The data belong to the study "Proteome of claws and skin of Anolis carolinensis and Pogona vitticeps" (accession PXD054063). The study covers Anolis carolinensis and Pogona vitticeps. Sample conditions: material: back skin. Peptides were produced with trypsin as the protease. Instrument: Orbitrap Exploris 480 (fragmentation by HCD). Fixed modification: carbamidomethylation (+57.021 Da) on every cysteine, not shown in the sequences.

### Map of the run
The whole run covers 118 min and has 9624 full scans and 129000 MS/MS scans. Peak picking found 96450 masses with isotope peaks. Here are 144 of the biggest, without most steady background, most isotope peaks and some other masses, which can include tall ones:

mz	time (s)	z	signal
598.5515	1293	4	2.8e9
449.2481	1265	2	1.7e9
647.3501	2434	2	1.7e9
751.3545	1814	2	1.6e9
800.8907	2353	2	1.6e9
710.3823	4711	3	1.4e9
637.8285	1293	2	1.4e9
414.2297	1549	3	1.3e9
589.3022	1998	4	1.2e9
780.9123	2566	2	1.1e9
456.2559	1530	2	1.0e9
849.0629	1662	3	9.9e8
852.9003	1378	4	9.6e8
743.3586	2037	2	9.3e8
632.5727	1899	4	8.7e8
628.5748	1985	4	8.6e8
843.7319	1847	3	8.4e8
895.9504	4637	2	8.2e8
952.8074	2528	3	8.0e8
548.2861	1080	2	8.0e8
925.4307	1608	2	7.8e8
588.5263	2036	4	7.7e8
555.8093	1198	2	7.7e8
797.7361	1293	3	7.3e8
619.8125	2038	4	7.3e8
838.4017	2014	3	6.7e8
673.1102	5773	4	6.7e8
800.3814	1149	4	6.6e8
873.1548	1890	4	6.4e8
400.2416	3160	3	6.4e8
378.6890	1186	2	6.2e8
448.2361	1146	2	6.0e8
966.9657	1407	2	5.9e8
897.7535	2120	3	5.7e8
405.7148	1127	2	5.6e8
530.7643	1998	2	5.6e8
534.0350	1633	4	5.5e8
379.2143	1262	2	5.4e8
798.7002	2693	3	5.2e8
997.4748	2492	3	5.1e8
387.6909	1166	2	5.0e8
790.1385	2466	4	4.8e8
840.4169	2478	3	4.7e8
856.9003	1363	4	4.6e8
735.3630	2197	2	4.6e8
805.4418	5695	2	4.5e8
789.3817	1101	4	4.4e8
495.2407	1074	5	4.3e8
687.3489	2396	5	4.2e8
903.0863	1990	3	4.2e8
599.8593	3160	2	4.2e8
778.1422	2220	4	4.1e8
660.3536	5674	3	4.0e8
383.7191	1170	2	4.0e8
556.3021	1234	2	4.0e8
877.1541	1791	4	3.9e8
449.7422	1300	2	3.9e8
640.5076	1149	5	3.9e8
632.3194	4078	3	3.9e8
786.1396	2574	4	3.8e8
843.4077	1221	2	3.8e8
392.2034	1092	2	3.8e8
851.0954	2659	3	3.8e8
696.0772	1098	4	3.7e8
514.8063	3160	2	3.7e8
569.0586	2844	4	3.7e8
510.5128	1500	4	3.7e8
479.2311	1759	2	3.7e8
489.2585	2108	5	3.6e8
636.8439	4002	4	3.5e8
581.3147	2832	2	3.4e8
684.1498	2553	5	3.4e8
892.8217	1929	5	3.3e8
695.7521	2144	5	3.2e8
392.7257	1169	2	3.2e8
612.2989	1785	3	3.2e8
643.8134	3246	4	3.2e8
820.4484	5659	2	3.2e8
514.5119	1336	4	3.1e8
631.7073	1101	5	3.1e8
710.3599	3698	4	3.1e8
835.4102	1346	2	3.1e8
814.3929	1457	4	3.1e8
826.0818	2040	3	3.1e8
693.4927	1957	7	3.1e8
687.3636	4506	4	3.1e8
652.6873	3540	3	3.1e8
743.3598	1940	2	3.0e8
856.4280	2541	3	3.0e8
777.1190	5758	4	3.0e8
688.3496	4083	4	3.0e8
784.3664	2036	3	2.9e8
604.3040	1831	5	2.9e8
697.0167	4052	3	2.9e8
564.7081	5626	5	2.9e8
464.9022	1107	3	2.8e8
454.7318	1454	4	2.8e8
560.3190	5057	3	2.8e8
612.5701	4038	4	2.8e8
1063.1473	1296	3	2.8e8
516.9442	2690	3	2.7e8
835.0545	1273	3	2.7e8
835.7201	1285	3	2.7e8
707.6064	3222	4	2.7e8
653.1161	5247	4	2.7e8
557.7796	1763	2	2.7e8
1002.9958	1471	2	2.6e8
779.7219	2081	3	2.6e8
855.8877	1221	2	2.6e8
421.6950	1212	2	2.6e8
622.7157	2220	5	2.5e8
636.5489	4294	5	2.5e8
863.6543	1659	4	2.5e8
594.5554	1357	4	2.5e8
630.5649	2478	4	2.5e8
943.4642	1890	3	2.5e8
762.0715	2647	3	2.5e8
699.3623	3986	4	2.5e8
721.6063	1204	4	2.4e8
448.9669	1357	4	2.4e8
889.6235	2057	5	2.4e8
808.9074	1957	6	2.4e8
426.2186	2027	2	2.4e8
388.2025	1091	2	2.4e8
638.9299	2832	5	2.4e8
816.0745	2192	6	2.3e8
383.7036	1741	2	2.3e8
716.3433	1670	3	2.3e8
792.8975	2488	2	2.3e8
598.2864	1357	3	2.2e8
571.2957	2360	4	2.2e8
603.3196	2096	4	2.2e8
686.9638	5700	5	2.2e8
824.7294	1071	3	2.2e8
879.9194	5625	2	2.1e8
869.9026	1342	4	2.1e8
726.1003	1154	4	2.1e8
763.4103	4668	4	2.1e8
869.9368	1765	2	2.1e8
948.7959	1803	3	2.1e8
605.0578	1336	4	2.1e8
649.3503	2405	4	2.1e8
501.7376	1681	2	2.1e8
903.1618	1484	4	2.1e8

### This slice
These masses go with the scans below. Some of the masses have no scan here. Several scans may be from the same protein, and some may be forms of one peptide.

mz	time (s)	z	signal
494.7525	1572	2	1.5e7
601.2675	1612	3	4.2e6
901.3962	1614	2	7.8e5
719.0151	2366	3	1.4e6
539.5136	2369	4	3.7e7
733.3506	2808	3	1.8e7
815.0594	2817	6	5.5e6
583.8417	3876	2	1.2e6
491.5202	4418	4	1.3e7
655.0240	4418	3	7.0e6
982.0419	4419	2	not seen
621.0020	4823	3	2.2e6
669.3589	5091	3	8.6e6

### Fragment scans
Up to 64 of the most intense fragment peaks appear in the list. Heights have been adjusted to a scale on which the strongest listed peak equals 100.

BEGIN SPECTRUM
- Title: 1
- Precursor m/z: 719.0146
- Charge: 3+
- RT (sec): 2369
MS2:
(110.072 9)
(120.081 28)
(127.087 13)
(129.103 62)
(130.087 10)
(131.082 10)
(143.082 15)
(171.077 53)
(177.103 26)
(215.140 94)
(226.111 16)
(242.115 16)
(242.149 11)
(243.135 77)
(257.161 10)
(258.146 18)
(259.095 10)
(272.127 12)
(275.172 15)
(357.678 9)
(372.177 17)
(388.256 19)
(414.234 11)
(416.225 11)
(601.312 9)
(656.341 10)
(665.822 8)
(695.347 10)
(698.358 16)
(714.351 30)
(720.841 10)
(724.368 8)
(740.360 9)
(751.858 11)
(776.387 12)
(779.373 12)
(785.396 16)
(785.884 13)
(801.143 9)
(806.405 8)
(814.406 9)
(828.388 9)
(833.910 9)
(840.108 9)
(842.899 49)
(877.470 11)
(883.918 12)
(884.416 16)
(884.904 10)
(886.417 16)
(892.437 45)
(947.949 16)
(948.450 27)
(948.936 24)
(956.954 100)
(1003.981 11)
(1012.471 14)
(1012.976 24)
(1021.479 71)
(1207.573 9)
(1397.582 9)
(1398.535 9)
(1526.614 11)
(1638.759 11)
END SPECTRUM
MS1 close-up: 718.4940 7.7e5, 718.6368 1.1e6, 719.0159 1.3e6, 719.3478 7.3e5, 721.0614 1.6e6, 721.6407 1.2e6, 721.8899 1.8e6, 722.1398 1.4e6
Labelled peaks: {"y1-H2O": 129.103, "y1-NH3": 130.087, "a2": 215.140, "int. LQ": 242.149, "b2": 243.135, "y2-H2O": 257.161, "y2-NH3": 258.146, "int. EE": 259.095, "y2": 275.172, "b3": 372.177, "y3": 388.256, "y10^2": 656.341, "y12-H2O^2": 776.387, "y12^2": 785.396, "y13^2": 842.899, "y14-NH3^2": 883.918, "y14-NH3^2 isotope": 884.416, "y14^2": 892.437, "y15-H2O^2": 947.949, "y15-NH3^2": 948.450, "y15^2": 956.954, "y16-H2O^2": 1012.471, "y16-NH3^2": 1012.976, "y16^2": 1021.479}
Likeliest peptide: IEEVDEERYDTEMKLQK [99%]
From: Troponin I, fast skeletal muscle (TNNI2, A0ABM5F8N1)

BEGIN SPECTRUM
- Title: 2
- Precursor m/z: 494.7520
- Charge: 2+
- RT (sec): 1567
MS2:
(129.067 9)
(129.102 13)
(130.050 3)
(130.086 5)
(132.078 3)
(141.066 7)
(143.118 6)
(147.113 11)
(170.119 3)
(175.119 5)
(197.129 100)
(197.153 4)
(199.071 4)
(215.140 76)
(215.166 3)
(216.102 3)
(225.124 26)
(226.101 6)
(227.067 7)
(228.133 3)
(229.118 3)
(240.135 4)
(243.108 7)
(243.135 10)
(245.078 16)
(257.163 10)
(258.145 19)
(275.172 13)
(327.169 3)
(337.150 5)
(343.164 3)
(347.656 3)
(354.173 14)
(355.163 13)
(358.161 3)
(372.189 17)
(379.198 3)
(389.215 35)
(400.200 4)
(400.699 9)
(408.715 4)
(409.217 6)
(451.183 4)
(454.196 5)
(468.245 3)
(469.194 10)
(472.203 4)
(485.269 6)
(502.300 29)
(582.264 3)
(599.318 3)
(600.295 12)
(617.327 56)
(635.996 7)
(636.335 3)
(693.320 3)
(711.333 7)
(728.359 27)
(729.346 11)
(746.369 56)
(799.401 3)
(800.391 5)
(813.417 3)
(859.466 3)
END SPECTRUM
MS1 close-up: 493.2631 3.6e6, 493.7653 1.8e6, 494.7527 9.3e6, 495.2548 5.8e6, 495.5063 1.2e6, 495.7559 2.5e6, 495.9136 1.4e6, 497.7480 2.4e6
Labelled peaks: {"y1-H2O": 129.102, "y1-NH3": 130.086, "y1": 147.113, "a2": 215.140, "b2-H2O": 225.124, "int. ED-H2O": 227.067, "int. LN": 228.133, "int. DL": 229.118, "int. NQ": 243.108, "b2": 243.135, "int. ED": 245.078, "y2-H2O": 257.163, "y2-NH3": 258.145, "y2": 275.172, "int. DLN": 343.164, "int. LED": 358.161, "y3-NH3": 372.189, "y3": 389.215, "b4-H2O": 469.194, "int. EDLN": 472.203, "y4-NH3": 485.269, "y4": 502.300, "y5-H2O": 599.318, "b5": 600.295, "y5": 617.327, "y6-H2O": 728.359, "y6-NH3": 729.346, "y6": 746.369}
Likeliest peptide: ELEDLNQK [85%]; alternatively EIEDLNQK [15%]
From: Troponin I, fast skeletal muscle (TNNI2, A0ABM5F8N1)

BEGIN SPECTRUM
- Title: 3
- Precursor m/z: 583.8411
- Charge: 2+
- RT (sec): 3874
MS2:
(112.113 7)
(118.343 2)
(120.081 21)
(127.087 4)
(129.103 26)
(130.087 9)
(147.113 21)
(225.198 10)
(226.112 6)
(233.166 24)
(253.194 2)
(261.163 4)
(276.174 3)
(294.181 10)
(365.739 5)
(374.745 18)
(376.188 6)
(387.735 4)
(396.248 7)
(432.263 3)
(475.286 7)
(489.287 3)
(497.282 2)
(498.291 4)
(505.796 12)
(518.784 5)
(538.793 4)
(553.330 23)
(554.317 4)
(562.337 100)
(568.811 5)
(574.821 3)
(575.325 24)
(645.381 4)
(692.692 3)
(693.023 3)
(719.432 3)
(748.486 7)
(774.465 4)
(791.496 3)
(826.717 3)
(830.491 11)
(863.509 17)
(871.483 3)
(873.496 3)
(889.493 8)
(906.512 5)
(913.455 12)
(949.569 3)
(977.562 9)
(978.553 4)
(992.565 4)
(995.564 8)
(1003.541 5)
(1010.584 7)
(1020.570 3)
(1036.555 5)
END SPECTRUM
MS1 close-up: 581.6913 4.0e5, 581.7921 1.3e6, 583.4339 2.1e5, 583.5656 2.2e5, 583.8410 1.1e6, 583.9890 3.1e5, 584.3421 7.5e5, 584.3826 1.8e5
Labelled peaks: {"Imm-F": 120.081, "y1-H2O": 129.103, "y1-NH3": 130.087, "y1": 147.113, "a2": 233.166, "b2": 261.163, "y2-H2O": 276.174, "y2": 294.181, "b3": 376.188, "y6-NH3^2": 387.735, "y6^2": 396.248, "y8-NH3^2": 518.784, "prec-H2O^2": 574.821, "prec-NH3^2": 575.325, "b5": 645.381, "y6-NH3": 774.465, "y6": 791.496, "b7": 873.496, "y7-NH3": 889.493, "y7": 906.512, "a8": 992.565, "b8-NH3": 1003.541, "b8": 1020.570, "y8-NH3": 1036.555}
Likeliest peptide: LFDLRGK[+43.0058]FK [75%]; alternatively IFDLRGK[+43.0058]FK [5%]; alternatively [+43.0058]-IFDLRGKFK [5%]
From: Troponin I, fast skeletal muscle (TNNI2, A0ABM5F8N1)

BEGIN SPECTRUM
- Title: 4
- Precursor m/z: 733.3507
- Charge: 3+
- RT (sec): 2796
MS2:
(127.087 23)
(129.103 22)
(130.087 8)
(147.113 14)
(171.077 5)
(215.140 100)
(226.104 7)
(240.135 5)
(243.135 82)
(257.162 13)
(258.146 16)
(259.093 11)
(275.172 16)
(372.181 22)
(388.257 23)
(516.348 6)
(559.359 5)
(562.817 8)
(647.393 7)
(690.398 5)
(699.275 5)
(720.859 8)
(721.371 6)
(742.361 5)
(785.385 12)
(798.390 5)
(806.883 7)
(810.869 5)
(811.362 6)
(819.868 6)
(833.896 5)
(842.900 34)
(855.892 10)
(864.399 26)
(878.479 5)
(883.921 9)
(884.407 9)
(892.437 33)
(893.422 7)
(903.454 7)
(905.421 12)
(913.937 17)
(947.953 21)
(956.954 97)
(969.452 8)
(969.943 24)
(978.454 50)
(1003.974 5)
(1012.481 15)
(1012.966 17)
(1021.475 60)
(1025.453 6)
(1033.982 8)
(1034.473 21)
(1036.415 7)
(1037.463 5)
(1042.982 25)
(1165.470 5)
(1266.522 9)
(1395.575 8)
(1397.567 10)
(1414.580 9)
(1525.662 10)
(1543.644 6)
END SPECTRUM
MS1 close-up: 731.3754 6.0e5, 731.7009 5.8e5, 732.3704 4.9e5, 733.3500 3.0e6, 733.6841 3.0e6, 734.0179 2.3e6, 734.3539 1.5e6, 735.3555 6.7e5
Compared with scan 1, this peptide measures about 43.01 Da heavier. Recurring here: scan 1's b2, b3, y2 and y3. Moved by the same mass, divided by the ion's charge: scan 1's y12^2 to 806.883, y13^2 to 864.399, y14^2 to 913.937, y15^2 to 978.454, y16^2 to 1042.982.
Labelled peaks: {"y1-H2O": 129.103, "y1-NH3": 130.087, "y1": 147.113, "a2": 215.140, "b2": 243.135, "y2-H2O": 257.162, "y2-NH3": 258.146, "int. EE": 259.093, "y2": 275.172, "b3": 372.181, "y3": 388.257, "y4": 559.359, "y5": 690.398, "y11^2": 742.361, "y12^2": 806.883, "y13-NH3^2": 855.892, "y13^2": 864.399, "y7-NH3": 903.454, "y14-NH3^2": 905.421, "y14^2": 913.937, "y15-H2O^2": 969.452, "y15-NH3^2": 969.943, "y15^2": 978.454, "y16-H2O^2": 1033.982, "y16-NH3^2": 1034.473, "y16^2": 1042.982}
Likeliest peptide: IEEVDEERYDTEMK[+43.0058]LQK [70%]
From: Troponin I, fast skeletal muscle (TNNI2, A0ABM5F8N1), if the peptide is right

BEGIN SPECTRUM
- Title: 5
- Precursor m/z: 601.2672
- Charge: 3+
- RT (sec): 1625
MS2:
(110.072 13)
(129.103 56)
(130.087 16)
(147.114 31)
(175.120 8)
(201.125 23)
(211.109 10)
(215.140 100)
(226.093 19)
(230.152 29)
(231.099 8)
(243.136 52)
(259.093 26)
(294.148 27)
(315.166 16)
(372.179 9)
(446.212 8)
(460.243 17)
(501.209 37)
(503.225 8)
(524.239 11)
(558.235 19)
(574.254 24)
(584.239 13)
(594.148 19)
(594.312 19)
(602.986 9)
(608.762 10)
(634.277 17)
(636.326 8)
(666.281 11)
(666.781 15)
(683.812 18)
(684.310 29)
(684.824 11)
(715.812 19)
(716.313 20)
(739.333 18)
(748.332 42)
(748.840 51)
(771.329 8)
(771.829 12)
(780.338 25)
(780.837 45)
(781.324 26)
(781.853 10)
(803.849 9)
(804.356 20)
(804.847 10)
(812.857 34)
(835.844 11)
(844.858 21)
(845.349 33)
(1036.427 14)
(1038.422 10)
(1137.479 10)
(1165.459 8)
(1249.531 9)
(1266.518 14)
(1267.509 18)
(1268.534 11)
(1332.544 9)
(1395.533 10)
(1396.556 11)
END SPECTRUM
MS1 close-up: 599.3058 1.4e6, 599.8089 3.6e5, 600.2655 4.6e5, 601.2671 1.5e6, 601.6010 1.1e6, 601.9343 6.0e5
Relative to scan 1, the neutral mass is about 353.24 Da lighter. The peaks in common include that scan's b2 and b3. Moved by the same mass, divided by the ion's charge: scan 1's y12^2 to 608.762 (y9^2 here), y13^2 to 666.281 (y10^2 here), y14^2 to 715.812 (y11^2 here), y15^2 to 780.338 (y12^2 here), y16^2 to 844.858 (y13^2 here).
Labelled peaks: {"y1-H2O": 129.103, "y1-NH3": 130.087, "y1": 147.114, "a2": 215.140, "y2-CH4SO": 230.152, "b2": 243.136, "y2": 294.148, "b3": 372.179, "y4-CH4SO": 460.243, "y4": 524.239, "y9^2": 608.762, "y10-CH4SO^2": 634.277, "y10^2": 666.281, "y10^2 isotope": 666.781, "y11-CH4SO^2": 683.812, "y11-CH4SO^2 isotope": 684.310, "y11^2": 715.812, "y11^2 isotope": 716.313, "y12-CH4SO^2": 748.332, "y12-CH4SO^2 isotope": 748.840, "y12-H2O^2": 771.329, "y12-NH3^2": 771.829, "y12^2": 780.338, "y12^2 isotope": 780.837, "y13-CH4SO^2": 812.857, "y13-H2O^2": 835.844, "y13^2": 844.858}
Likeliest peptide: IEEVDEERYDTEM[+15.9949]K [99%]
From: Troponin I, fast skeletal muscle (TNNI2, A0ABM5F8N1)

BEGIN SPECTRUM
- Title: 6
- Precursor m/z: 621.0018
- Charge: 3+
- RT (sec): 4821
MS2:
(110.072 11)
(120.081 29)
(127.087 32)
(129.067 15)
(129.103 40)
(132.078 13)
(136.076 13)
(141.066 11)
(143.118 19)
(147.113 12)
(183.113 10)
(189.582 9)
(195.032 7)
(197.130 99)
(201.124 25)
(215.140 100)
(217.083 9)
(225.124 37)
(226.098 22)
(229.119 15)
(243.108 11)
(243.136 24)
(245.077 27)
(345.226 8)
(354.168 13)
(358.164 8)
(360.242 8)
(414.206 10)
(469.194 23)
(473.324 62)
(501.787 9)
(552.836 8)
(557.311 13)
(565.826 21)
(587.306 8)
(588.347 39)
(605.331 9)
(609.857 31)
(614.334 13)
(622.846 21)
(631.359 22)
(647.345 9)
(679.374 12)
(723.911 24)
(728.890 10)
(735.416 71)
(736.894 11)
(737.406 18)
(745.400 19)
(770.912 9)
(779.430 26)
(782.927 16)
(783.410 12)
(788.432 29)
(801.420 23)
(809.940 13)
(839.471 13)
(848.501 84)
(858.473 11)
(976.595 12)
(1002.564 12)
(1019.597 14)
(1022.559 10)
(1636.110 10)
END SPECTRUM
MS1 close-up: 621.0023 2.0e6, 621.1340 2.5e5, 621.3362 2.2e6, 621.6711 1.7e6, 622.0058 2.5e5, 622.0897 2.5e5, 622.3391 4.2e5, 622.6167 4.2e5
Labelled peaks: {"Imm-F": 120.081, "y1-H2O": 129.103, "y1": 147.113, "int. DL-CO": 201.124, "a2": 215.140, "int. ED-CO": 217.083, "b2-H2O": 225.124, "int. DL": 229.119, "int. NQ": 243.108, "b2": 243.136, "int. ED": 245.077, "b3-H2O": 354.168, "int. LED": 358.164, "y3": 360.242, "b4-H2O": 469.194, "y4": 473.324, "y8-NH3^2": 501.787, "y9-NH3^2": 565.826, "y5": 588.347, "y10-NH3^2": 622.846, "y10^2": 631.359, "y11-NH3^2": 679.374, "y6": 735.416, "y12-NH3^2": 736.894, "y12^2": 745.400, "y13-NH3^2": 801.420, "y13^2": 809.940, "y7": 848.501, "y8-NH3": 1002.564, "y8": 1019.597}
Likeliest peptide: ELEDLNQK[+43.0058]LFDLRGK [65%]; alternatively EIEDLNQK[+43.0058]IFDLRGK [5%]
From: Troponin I, fast skeletal muscle (TNNI2, A0ABM5F8N1), if the peptide is right

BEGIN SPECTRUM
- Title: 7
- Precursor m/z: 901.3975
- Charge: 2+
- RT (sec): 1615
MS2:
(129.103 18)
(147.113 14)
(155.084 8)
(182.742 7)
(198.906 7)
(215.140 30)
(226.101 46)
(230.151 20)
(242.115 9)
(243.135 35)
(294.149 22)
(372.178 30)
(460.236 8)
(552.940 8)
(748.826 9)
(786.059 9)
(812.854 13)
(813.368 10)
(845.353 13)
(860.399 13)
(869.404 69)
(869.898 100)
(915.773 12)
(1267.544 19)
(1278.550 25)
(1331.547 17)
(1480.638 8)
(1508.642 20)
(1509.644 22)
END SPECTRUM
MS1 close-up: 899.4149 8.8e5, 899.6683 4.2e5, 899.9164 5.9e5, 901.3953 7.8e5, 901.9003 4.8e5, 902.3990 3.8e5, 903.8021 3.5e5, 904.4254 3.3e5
The same neutral mass as scan 5, at another charge and at about the same time. Shared peaks include scan 5's b2, b3, y1 and y2.
Labelled peaks: {"y1-H2O": 129.103, "y1": 147.113, "a2": 215.140, "y2-CH4SO": 230.151, "b2": 243.135, "y2": 294.149, "b3": 372.178, "y10-CH4SO": 1267.544, "b10": 1278.550, "y10": 1331.547, "b12": 1508.642, "b12 isotope": 1509.644}
Likeliest peptide: IEEVDEERYDTEM[+15.9949]K [90%]
From: Troponin I, fast skeletal muscle (TNNI2, A0ABM5F8N1)

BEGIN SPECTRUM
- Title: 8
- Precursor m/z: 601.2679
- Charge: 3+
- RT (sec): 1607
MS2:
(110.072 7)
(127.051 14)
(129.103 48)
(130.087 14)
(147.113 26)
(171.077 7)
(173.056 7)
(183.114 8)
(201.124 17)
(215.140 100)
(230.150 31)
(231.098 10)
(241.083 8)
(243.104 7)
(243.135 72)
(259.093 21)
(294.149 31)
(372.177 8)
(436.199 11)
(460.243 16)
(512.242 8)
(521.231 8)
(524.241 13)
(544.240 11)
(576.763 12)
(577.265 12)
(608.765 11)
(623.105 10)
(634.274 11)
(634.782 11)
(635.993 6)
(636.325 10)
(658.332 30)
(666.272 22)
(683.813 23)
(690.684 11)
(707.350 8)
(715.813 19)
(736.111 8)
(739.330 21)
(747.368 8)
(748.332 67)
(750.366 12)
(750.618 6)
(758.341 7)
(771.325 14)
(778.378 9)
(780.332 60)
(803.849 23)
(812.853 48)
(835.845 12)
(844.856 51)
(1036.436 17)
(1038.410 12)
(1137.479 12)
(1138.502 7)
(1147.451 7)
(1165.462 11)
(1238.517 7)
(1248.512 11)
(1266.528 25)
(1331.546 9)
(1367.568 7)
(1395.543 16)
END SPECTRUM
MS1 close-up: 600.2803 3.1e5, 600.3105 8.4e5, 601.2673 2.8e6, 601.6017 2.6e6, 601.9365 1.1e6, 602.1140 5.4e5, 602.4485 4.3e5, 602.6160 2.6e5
The same neutral mass as scan 7, at another charge and at about the same time. Shared peaks include scan 7's b2, b3, y1, y2 and y10.
Labelled peaks: {"y1-H2O": 129.103, "y1-NH3": 130.087, "y1": 147.113, "a2": 215.140, "y2-CH4SO": 230.150, "b2": 243.135, "y2": 294.149, "b3": 372.177, "y4-CH4SO": 460.243, "y8-CH4SO^2": 512.242, "y4": 524.241, "y8^2": 544.240, "y9-CH4SO^2": 576.763, "y9-CH4SO^2 isotope": 577.265, "y9^2": 608.765, "y10-CH4SO^2": 634.274, "y10^2": 666.272, "y11-CH4SO^2": 683.813, "y11^2": 715.813, "y12-CH4SO^2": 748.332, "y12-H2O^2": 771.325, "y12^2": 780.332, "y13-CH4SO^2": 812.853, "y13-H2O^2": 835.845, "y13^2": 844.856, "y10": 1331.546}
Likeliest peptide: IEEVDEERYDTEM[+15.9949]K [99%]
From: Troponin I, fast skeletal muscle (TNNI2, A0ABM5F8N1)

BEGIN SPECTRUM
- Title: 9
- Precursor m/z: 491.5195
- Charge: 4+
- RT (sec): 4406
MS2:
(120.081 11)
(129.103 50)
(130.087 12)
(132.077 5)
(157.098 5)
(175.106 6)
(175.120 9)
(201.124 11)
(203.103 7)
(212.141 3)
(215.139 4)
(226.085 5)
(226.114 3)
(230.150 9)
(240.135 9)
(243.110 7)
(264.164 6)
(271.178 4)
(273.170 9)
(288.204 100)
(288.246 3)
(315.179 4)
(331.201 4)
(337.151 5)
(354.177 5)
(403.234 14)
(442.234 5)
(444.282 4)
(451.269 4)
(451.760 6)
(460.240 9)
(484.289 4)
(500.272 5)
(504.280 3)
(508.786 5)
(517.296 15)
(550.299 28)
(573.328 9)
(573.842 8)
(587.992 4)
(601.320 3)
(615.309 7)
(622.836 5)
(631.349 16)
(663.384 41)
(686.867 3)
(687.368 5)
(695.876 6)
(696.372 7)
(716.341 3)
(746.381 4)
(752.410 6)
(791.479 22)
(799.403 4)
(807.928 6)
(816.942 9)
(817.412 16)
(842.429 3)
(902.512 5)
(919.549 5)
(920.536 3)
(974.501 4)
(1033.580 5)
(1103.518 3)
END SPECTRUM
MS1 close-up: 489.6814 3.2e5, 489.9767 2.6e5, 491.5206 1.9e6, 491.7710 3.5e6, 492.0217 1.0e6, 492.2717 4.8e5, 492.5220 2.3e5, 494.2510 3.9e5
Labelled peaks: {"Imm-F": 120.081, "b3-H2O^2": 157.098, "a2": 175.106, "y1": 175.120, "b2": 203.103, "int. TK-H2O": 212.141, "int. TK": 230.150, "int. NQ": 243.110, "y2-NH3": 271.178, "y2": 288.204, "b3": 331.201, "y3": 403.234, "b4-H2O": 442.234, "y7-H2O^2": 451.269, "y7-NH3^2": 451.760, "b4": 460.240, "int. LNQK": 484.289, "int. KELE": 500.272, "y8-NH3^2": 508.786, "y8^2": 517.296, "y4": 550.299, "b5": 573.328, "y9^2": 573.842, "y10-NH3^2": 622.836, "y10^2": 631.349, "y5": 663.384, "y11-H2O^2": 686.867, "y11-NH3^2": 687.368, "y11^2": 695.876, "y11^2 isotope": 696.372, "y12^2": 752.410, "y6": 791.479, "b7-H2O": 799.403, "y13-H2O^2": 807.928, "y13^2": 816.942, "b7": 817.412, "y7-NH3": 902.512, "y7": 919.549, "y8": 1033.580}
Likeliest peptide: TTKELEDLNQKLFDLR [99%]
From: Troponin I, fast skeletal muscle (TNNI2, A0ABM5F8N1)

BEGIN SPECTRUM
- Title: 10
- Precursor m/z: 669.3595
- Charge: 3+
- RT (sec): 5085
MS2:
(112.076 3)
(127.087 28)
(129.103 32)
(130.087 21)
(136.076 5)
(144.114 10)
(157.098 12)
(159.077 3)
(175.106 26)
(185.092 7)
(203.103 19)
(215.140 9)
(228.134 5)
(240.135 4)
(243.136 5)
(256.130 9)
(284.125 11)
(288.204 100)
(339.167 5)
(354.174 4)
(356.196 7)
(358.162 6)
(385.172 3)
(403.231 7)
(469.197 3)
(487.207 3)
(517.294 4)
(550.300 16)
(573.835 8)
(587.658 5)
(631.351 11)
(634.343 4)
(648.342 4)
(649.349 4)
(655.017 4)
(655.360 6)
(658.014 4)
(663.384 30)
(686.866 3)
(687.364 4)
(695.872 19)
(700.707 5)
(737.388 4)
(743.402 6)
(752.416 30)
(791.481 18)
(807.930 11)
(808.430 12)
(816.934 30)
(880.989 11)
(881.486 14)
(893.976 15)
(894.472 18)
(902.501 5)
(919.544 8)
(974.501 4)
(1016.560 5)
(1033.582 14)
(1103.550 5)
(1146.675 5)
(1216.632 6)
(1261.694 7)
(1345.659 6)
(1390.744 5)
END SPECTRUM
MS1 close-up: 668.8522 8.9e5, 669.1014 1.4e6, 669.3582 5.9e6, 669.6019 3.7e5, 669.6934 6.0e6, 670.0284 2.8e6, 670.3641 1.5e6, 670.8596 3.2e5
Against scan 9, this peptide measures about 43.01 Da heavier. Recurring here: that scan's y7, y8, y8^2, y9^2, y10^2, y11^2, y12^2 and y13^2.
Labelled peaks: {"a2": 175.106, "b2-H2O": 185.092, "b2": 203.103, "int. EL-CO": 215.140, "int. LN": 228.134, "int. EL": 243.136, "y2": 288.204, "b3-H2O": 356.196, "int. LED": 358.162, "y3": 403.231, "int. ELED": 487.207, "y8^2": 517.294, "y4": 550.300, "y9^2": 573.835, "y10^2": 631.351, "y5": 663.384, "y11-H2O^2": 686.866, "y11-NH3^2": 687.364, "y11^2": 695.872, "y12-H2O^2": 743.402, "y12^2": 752.416, "y6": 791.481, "y13-H2O^2": 807.930, "y13-NH3^2": 808.430, "y13^2": 816.934, "y14-NH3^2": 893.976, "y14-NH3^2 isotope": 894.472, "y7": 919.544, "y8-NH3": 1016.560, "y8": 1033.582, "y9": 1146.675, "y10": 1261.694, "y11": 1390.744}
Likeliest peptide: TTK[+43.0058]ELEDLNQKLFDLR [90%]
From: Troponin I, fast skeletal muscle (TNNI2, A0ABM5F8N1)

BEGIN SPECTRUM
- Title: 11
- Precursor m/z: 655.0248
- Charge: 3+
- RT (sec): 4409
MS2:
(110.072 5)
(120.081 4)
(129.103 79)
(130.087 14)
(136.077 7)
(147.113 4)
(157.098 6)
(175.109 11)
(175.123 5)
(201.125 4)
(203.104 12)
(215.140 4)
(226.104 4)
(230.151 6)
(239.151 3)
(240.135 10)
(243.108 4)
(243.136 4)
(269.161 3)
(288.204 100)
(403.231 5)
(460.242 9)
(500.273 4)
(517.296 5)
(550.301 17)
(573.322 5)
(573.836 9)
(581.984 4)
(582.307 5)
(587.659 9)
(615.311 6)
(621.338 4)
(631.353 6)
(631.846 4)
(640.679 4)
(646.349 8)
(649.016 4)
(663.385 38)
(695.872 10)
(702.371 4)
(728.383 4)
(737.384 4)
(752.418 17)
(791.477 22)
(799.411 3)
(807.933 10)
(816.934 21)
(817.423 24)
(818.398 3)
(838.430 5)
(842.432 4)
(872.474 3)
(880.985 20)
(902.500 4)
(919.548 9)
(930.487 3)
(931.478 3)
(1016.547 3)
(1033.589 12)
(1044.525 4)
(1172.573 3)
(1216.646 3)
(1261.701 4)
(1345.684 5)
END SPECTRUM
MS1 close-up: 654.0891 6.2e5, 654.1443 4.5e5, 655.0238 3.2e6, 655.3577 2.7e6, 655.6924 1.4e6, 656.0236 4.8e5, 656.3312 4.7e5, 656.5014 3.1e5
The same neutral mass as scan 9, in a different charge state and at about the same time. The peaks in common include that scan's y7, y8, y8^2, y9^2, y10^2, y11^2, y12^2 and y13^2.
Labelled peaks: {"Imm-F": 120.081, "b3-H2O^2": 157.098, "a2": 175.109, "b2": 203.104, "int. EL-CO": 215.140, "int. TK": 230.151, "int. NQ": 243.108, "int. EL": 243.136, "y2": 288.204, "y3": 403.231, "b4": 460.242, "int. KELE": 500.273, "y8^2": 517.296, "y4": 550.301, "b5": 573.322, "y9^2": 573.836, "y14^3": 587.659, "y15^3": 621.338, "y10^2": 631.353, "y5-NH3": 646.349, "prec-H2O^3": 649.016, "y5": 663.385, "y11^2": 695.872, "b6": 702.371, "y12^2": 752.418, "y6": 791.477, "y13-H2O^2": 807.933, "y13^2": 816.934, "b14^2": 838.430, "y14-NH3^2": 872.474, "y14^2": 880.985, "y7-NH3": 902.500, "y7": 919.548, "b8": 930.487, "y8-NH3": 1016.547, "y8": 1033.589, "b9": 1044.525, "b10": 1172.573, "y10": 1261.701}
Likeliest peptide: TTKELEDLNQKLFDLR [99%]
From: Troponin I, fast skeletal muscle (TNNI2, A0ABM5F8N1)

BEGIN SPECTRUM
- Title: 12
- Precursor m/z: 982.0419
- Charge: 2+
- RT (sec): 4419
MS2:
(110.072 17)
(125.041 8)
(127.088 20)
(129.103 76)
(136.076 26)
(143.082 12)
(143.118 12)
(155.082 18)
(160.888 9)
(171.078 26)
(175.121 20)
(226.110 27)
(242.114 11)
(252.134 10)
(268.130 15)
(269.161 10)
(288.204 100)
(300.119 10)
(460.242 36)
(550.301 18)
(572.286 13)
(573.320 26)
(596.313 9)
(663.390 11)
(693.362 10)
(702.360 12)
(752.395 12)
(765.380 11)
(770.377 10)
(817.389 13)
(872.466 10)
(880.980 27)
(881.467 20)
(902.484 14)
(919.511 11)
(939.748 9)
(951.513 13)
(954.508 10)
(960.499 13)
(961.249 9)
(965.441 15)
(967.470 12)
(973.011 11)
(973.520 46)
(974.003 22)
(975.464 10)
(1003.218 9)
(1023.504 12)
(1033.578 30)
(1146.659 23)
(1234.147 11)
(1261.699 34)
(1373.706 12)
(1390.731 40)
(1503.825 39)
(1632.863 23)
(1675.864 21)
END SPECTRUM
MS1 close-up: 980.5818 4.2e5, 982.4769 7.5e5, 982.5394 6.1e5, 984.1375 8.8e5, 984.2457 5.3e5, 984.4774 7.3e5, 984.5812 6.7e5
The same neutral mass as scan 11, at another charge and at about the same time. Shared peaks include that scan's b5, b6, y2, y4, y5, y8, y10 and y14^2.
Labelled peaks: {"y1": 175.121, "y2": 288.204, "b4": 460.242, "y4": 550.301, "b5": 573.320, "y5": 663.390, "b6": 702.360, "b7": 817.389, "y14-NH3^2": 872.466, "y14^2": 880.980, "prec-H2O^2": 973.011, "prec-NH3^2": 973.520, "y8": 1033.578, "y9": 1146.659, "y10": 1261.699, "y11-NH3": 1373.706, "y11": 1390.731, "y12": 1503.825, "y13": 1632.863, "b14": 1675.864}
Likeliest peptide: TTKELEDLNQKLFDLR [90%]
From: Troponin I, fast skeletal muscle (TNNI2, A0ABM5F8N1)

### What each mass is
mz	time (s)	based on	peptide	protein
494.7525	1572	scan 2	ELEDLNQK	TNNI2
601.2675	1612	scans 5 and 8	IEEVDEERYDTEM[+15.9949]K	TNNI2
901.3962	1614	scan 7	IEEVDEERYDTEM[+15.9949]K	TNNI2
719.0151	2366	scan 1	IEEVDEERYDTEMKLQK	TNNI2
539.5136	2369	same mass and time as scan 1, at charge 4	IEEVDEERYDTEMKLQK	TNNI2
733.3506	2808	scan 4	IEEVDEERYDTEMK[+43.0058]LQK (uncertain)	TNNI2, if the peptide is right
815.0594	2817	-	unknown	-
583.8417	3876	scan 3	LFDLRGK[+43.0058]FK (site uncertain)	TNNI2
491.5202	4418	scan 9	TTKELEDLNQKLFDLR	TNNI2
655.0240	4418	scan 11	TTKELEDLNQKLFDLR	TNNI2
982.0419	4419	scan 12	TTKELEDLNQKLFDLR	TNNI2
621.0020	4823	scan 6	ELEDLNQK[+43.0058]LFDLRGK (uncertain)	TNNI2, if the peptide is right
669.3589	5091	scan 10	TTK[+43.0058]ELEDLNQKLFDLR	TNNI2

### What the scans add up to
- Scans 1, 2, 3, 5, 7, 8, 9, 10, 11 and 12: 5 peptides of Troponin I, fast skeletal muscle (TNNI2, A0ABM5F8N1). These scans cover residues 94-130 of its 206 residues. Scans 4 and 6 may belong here too.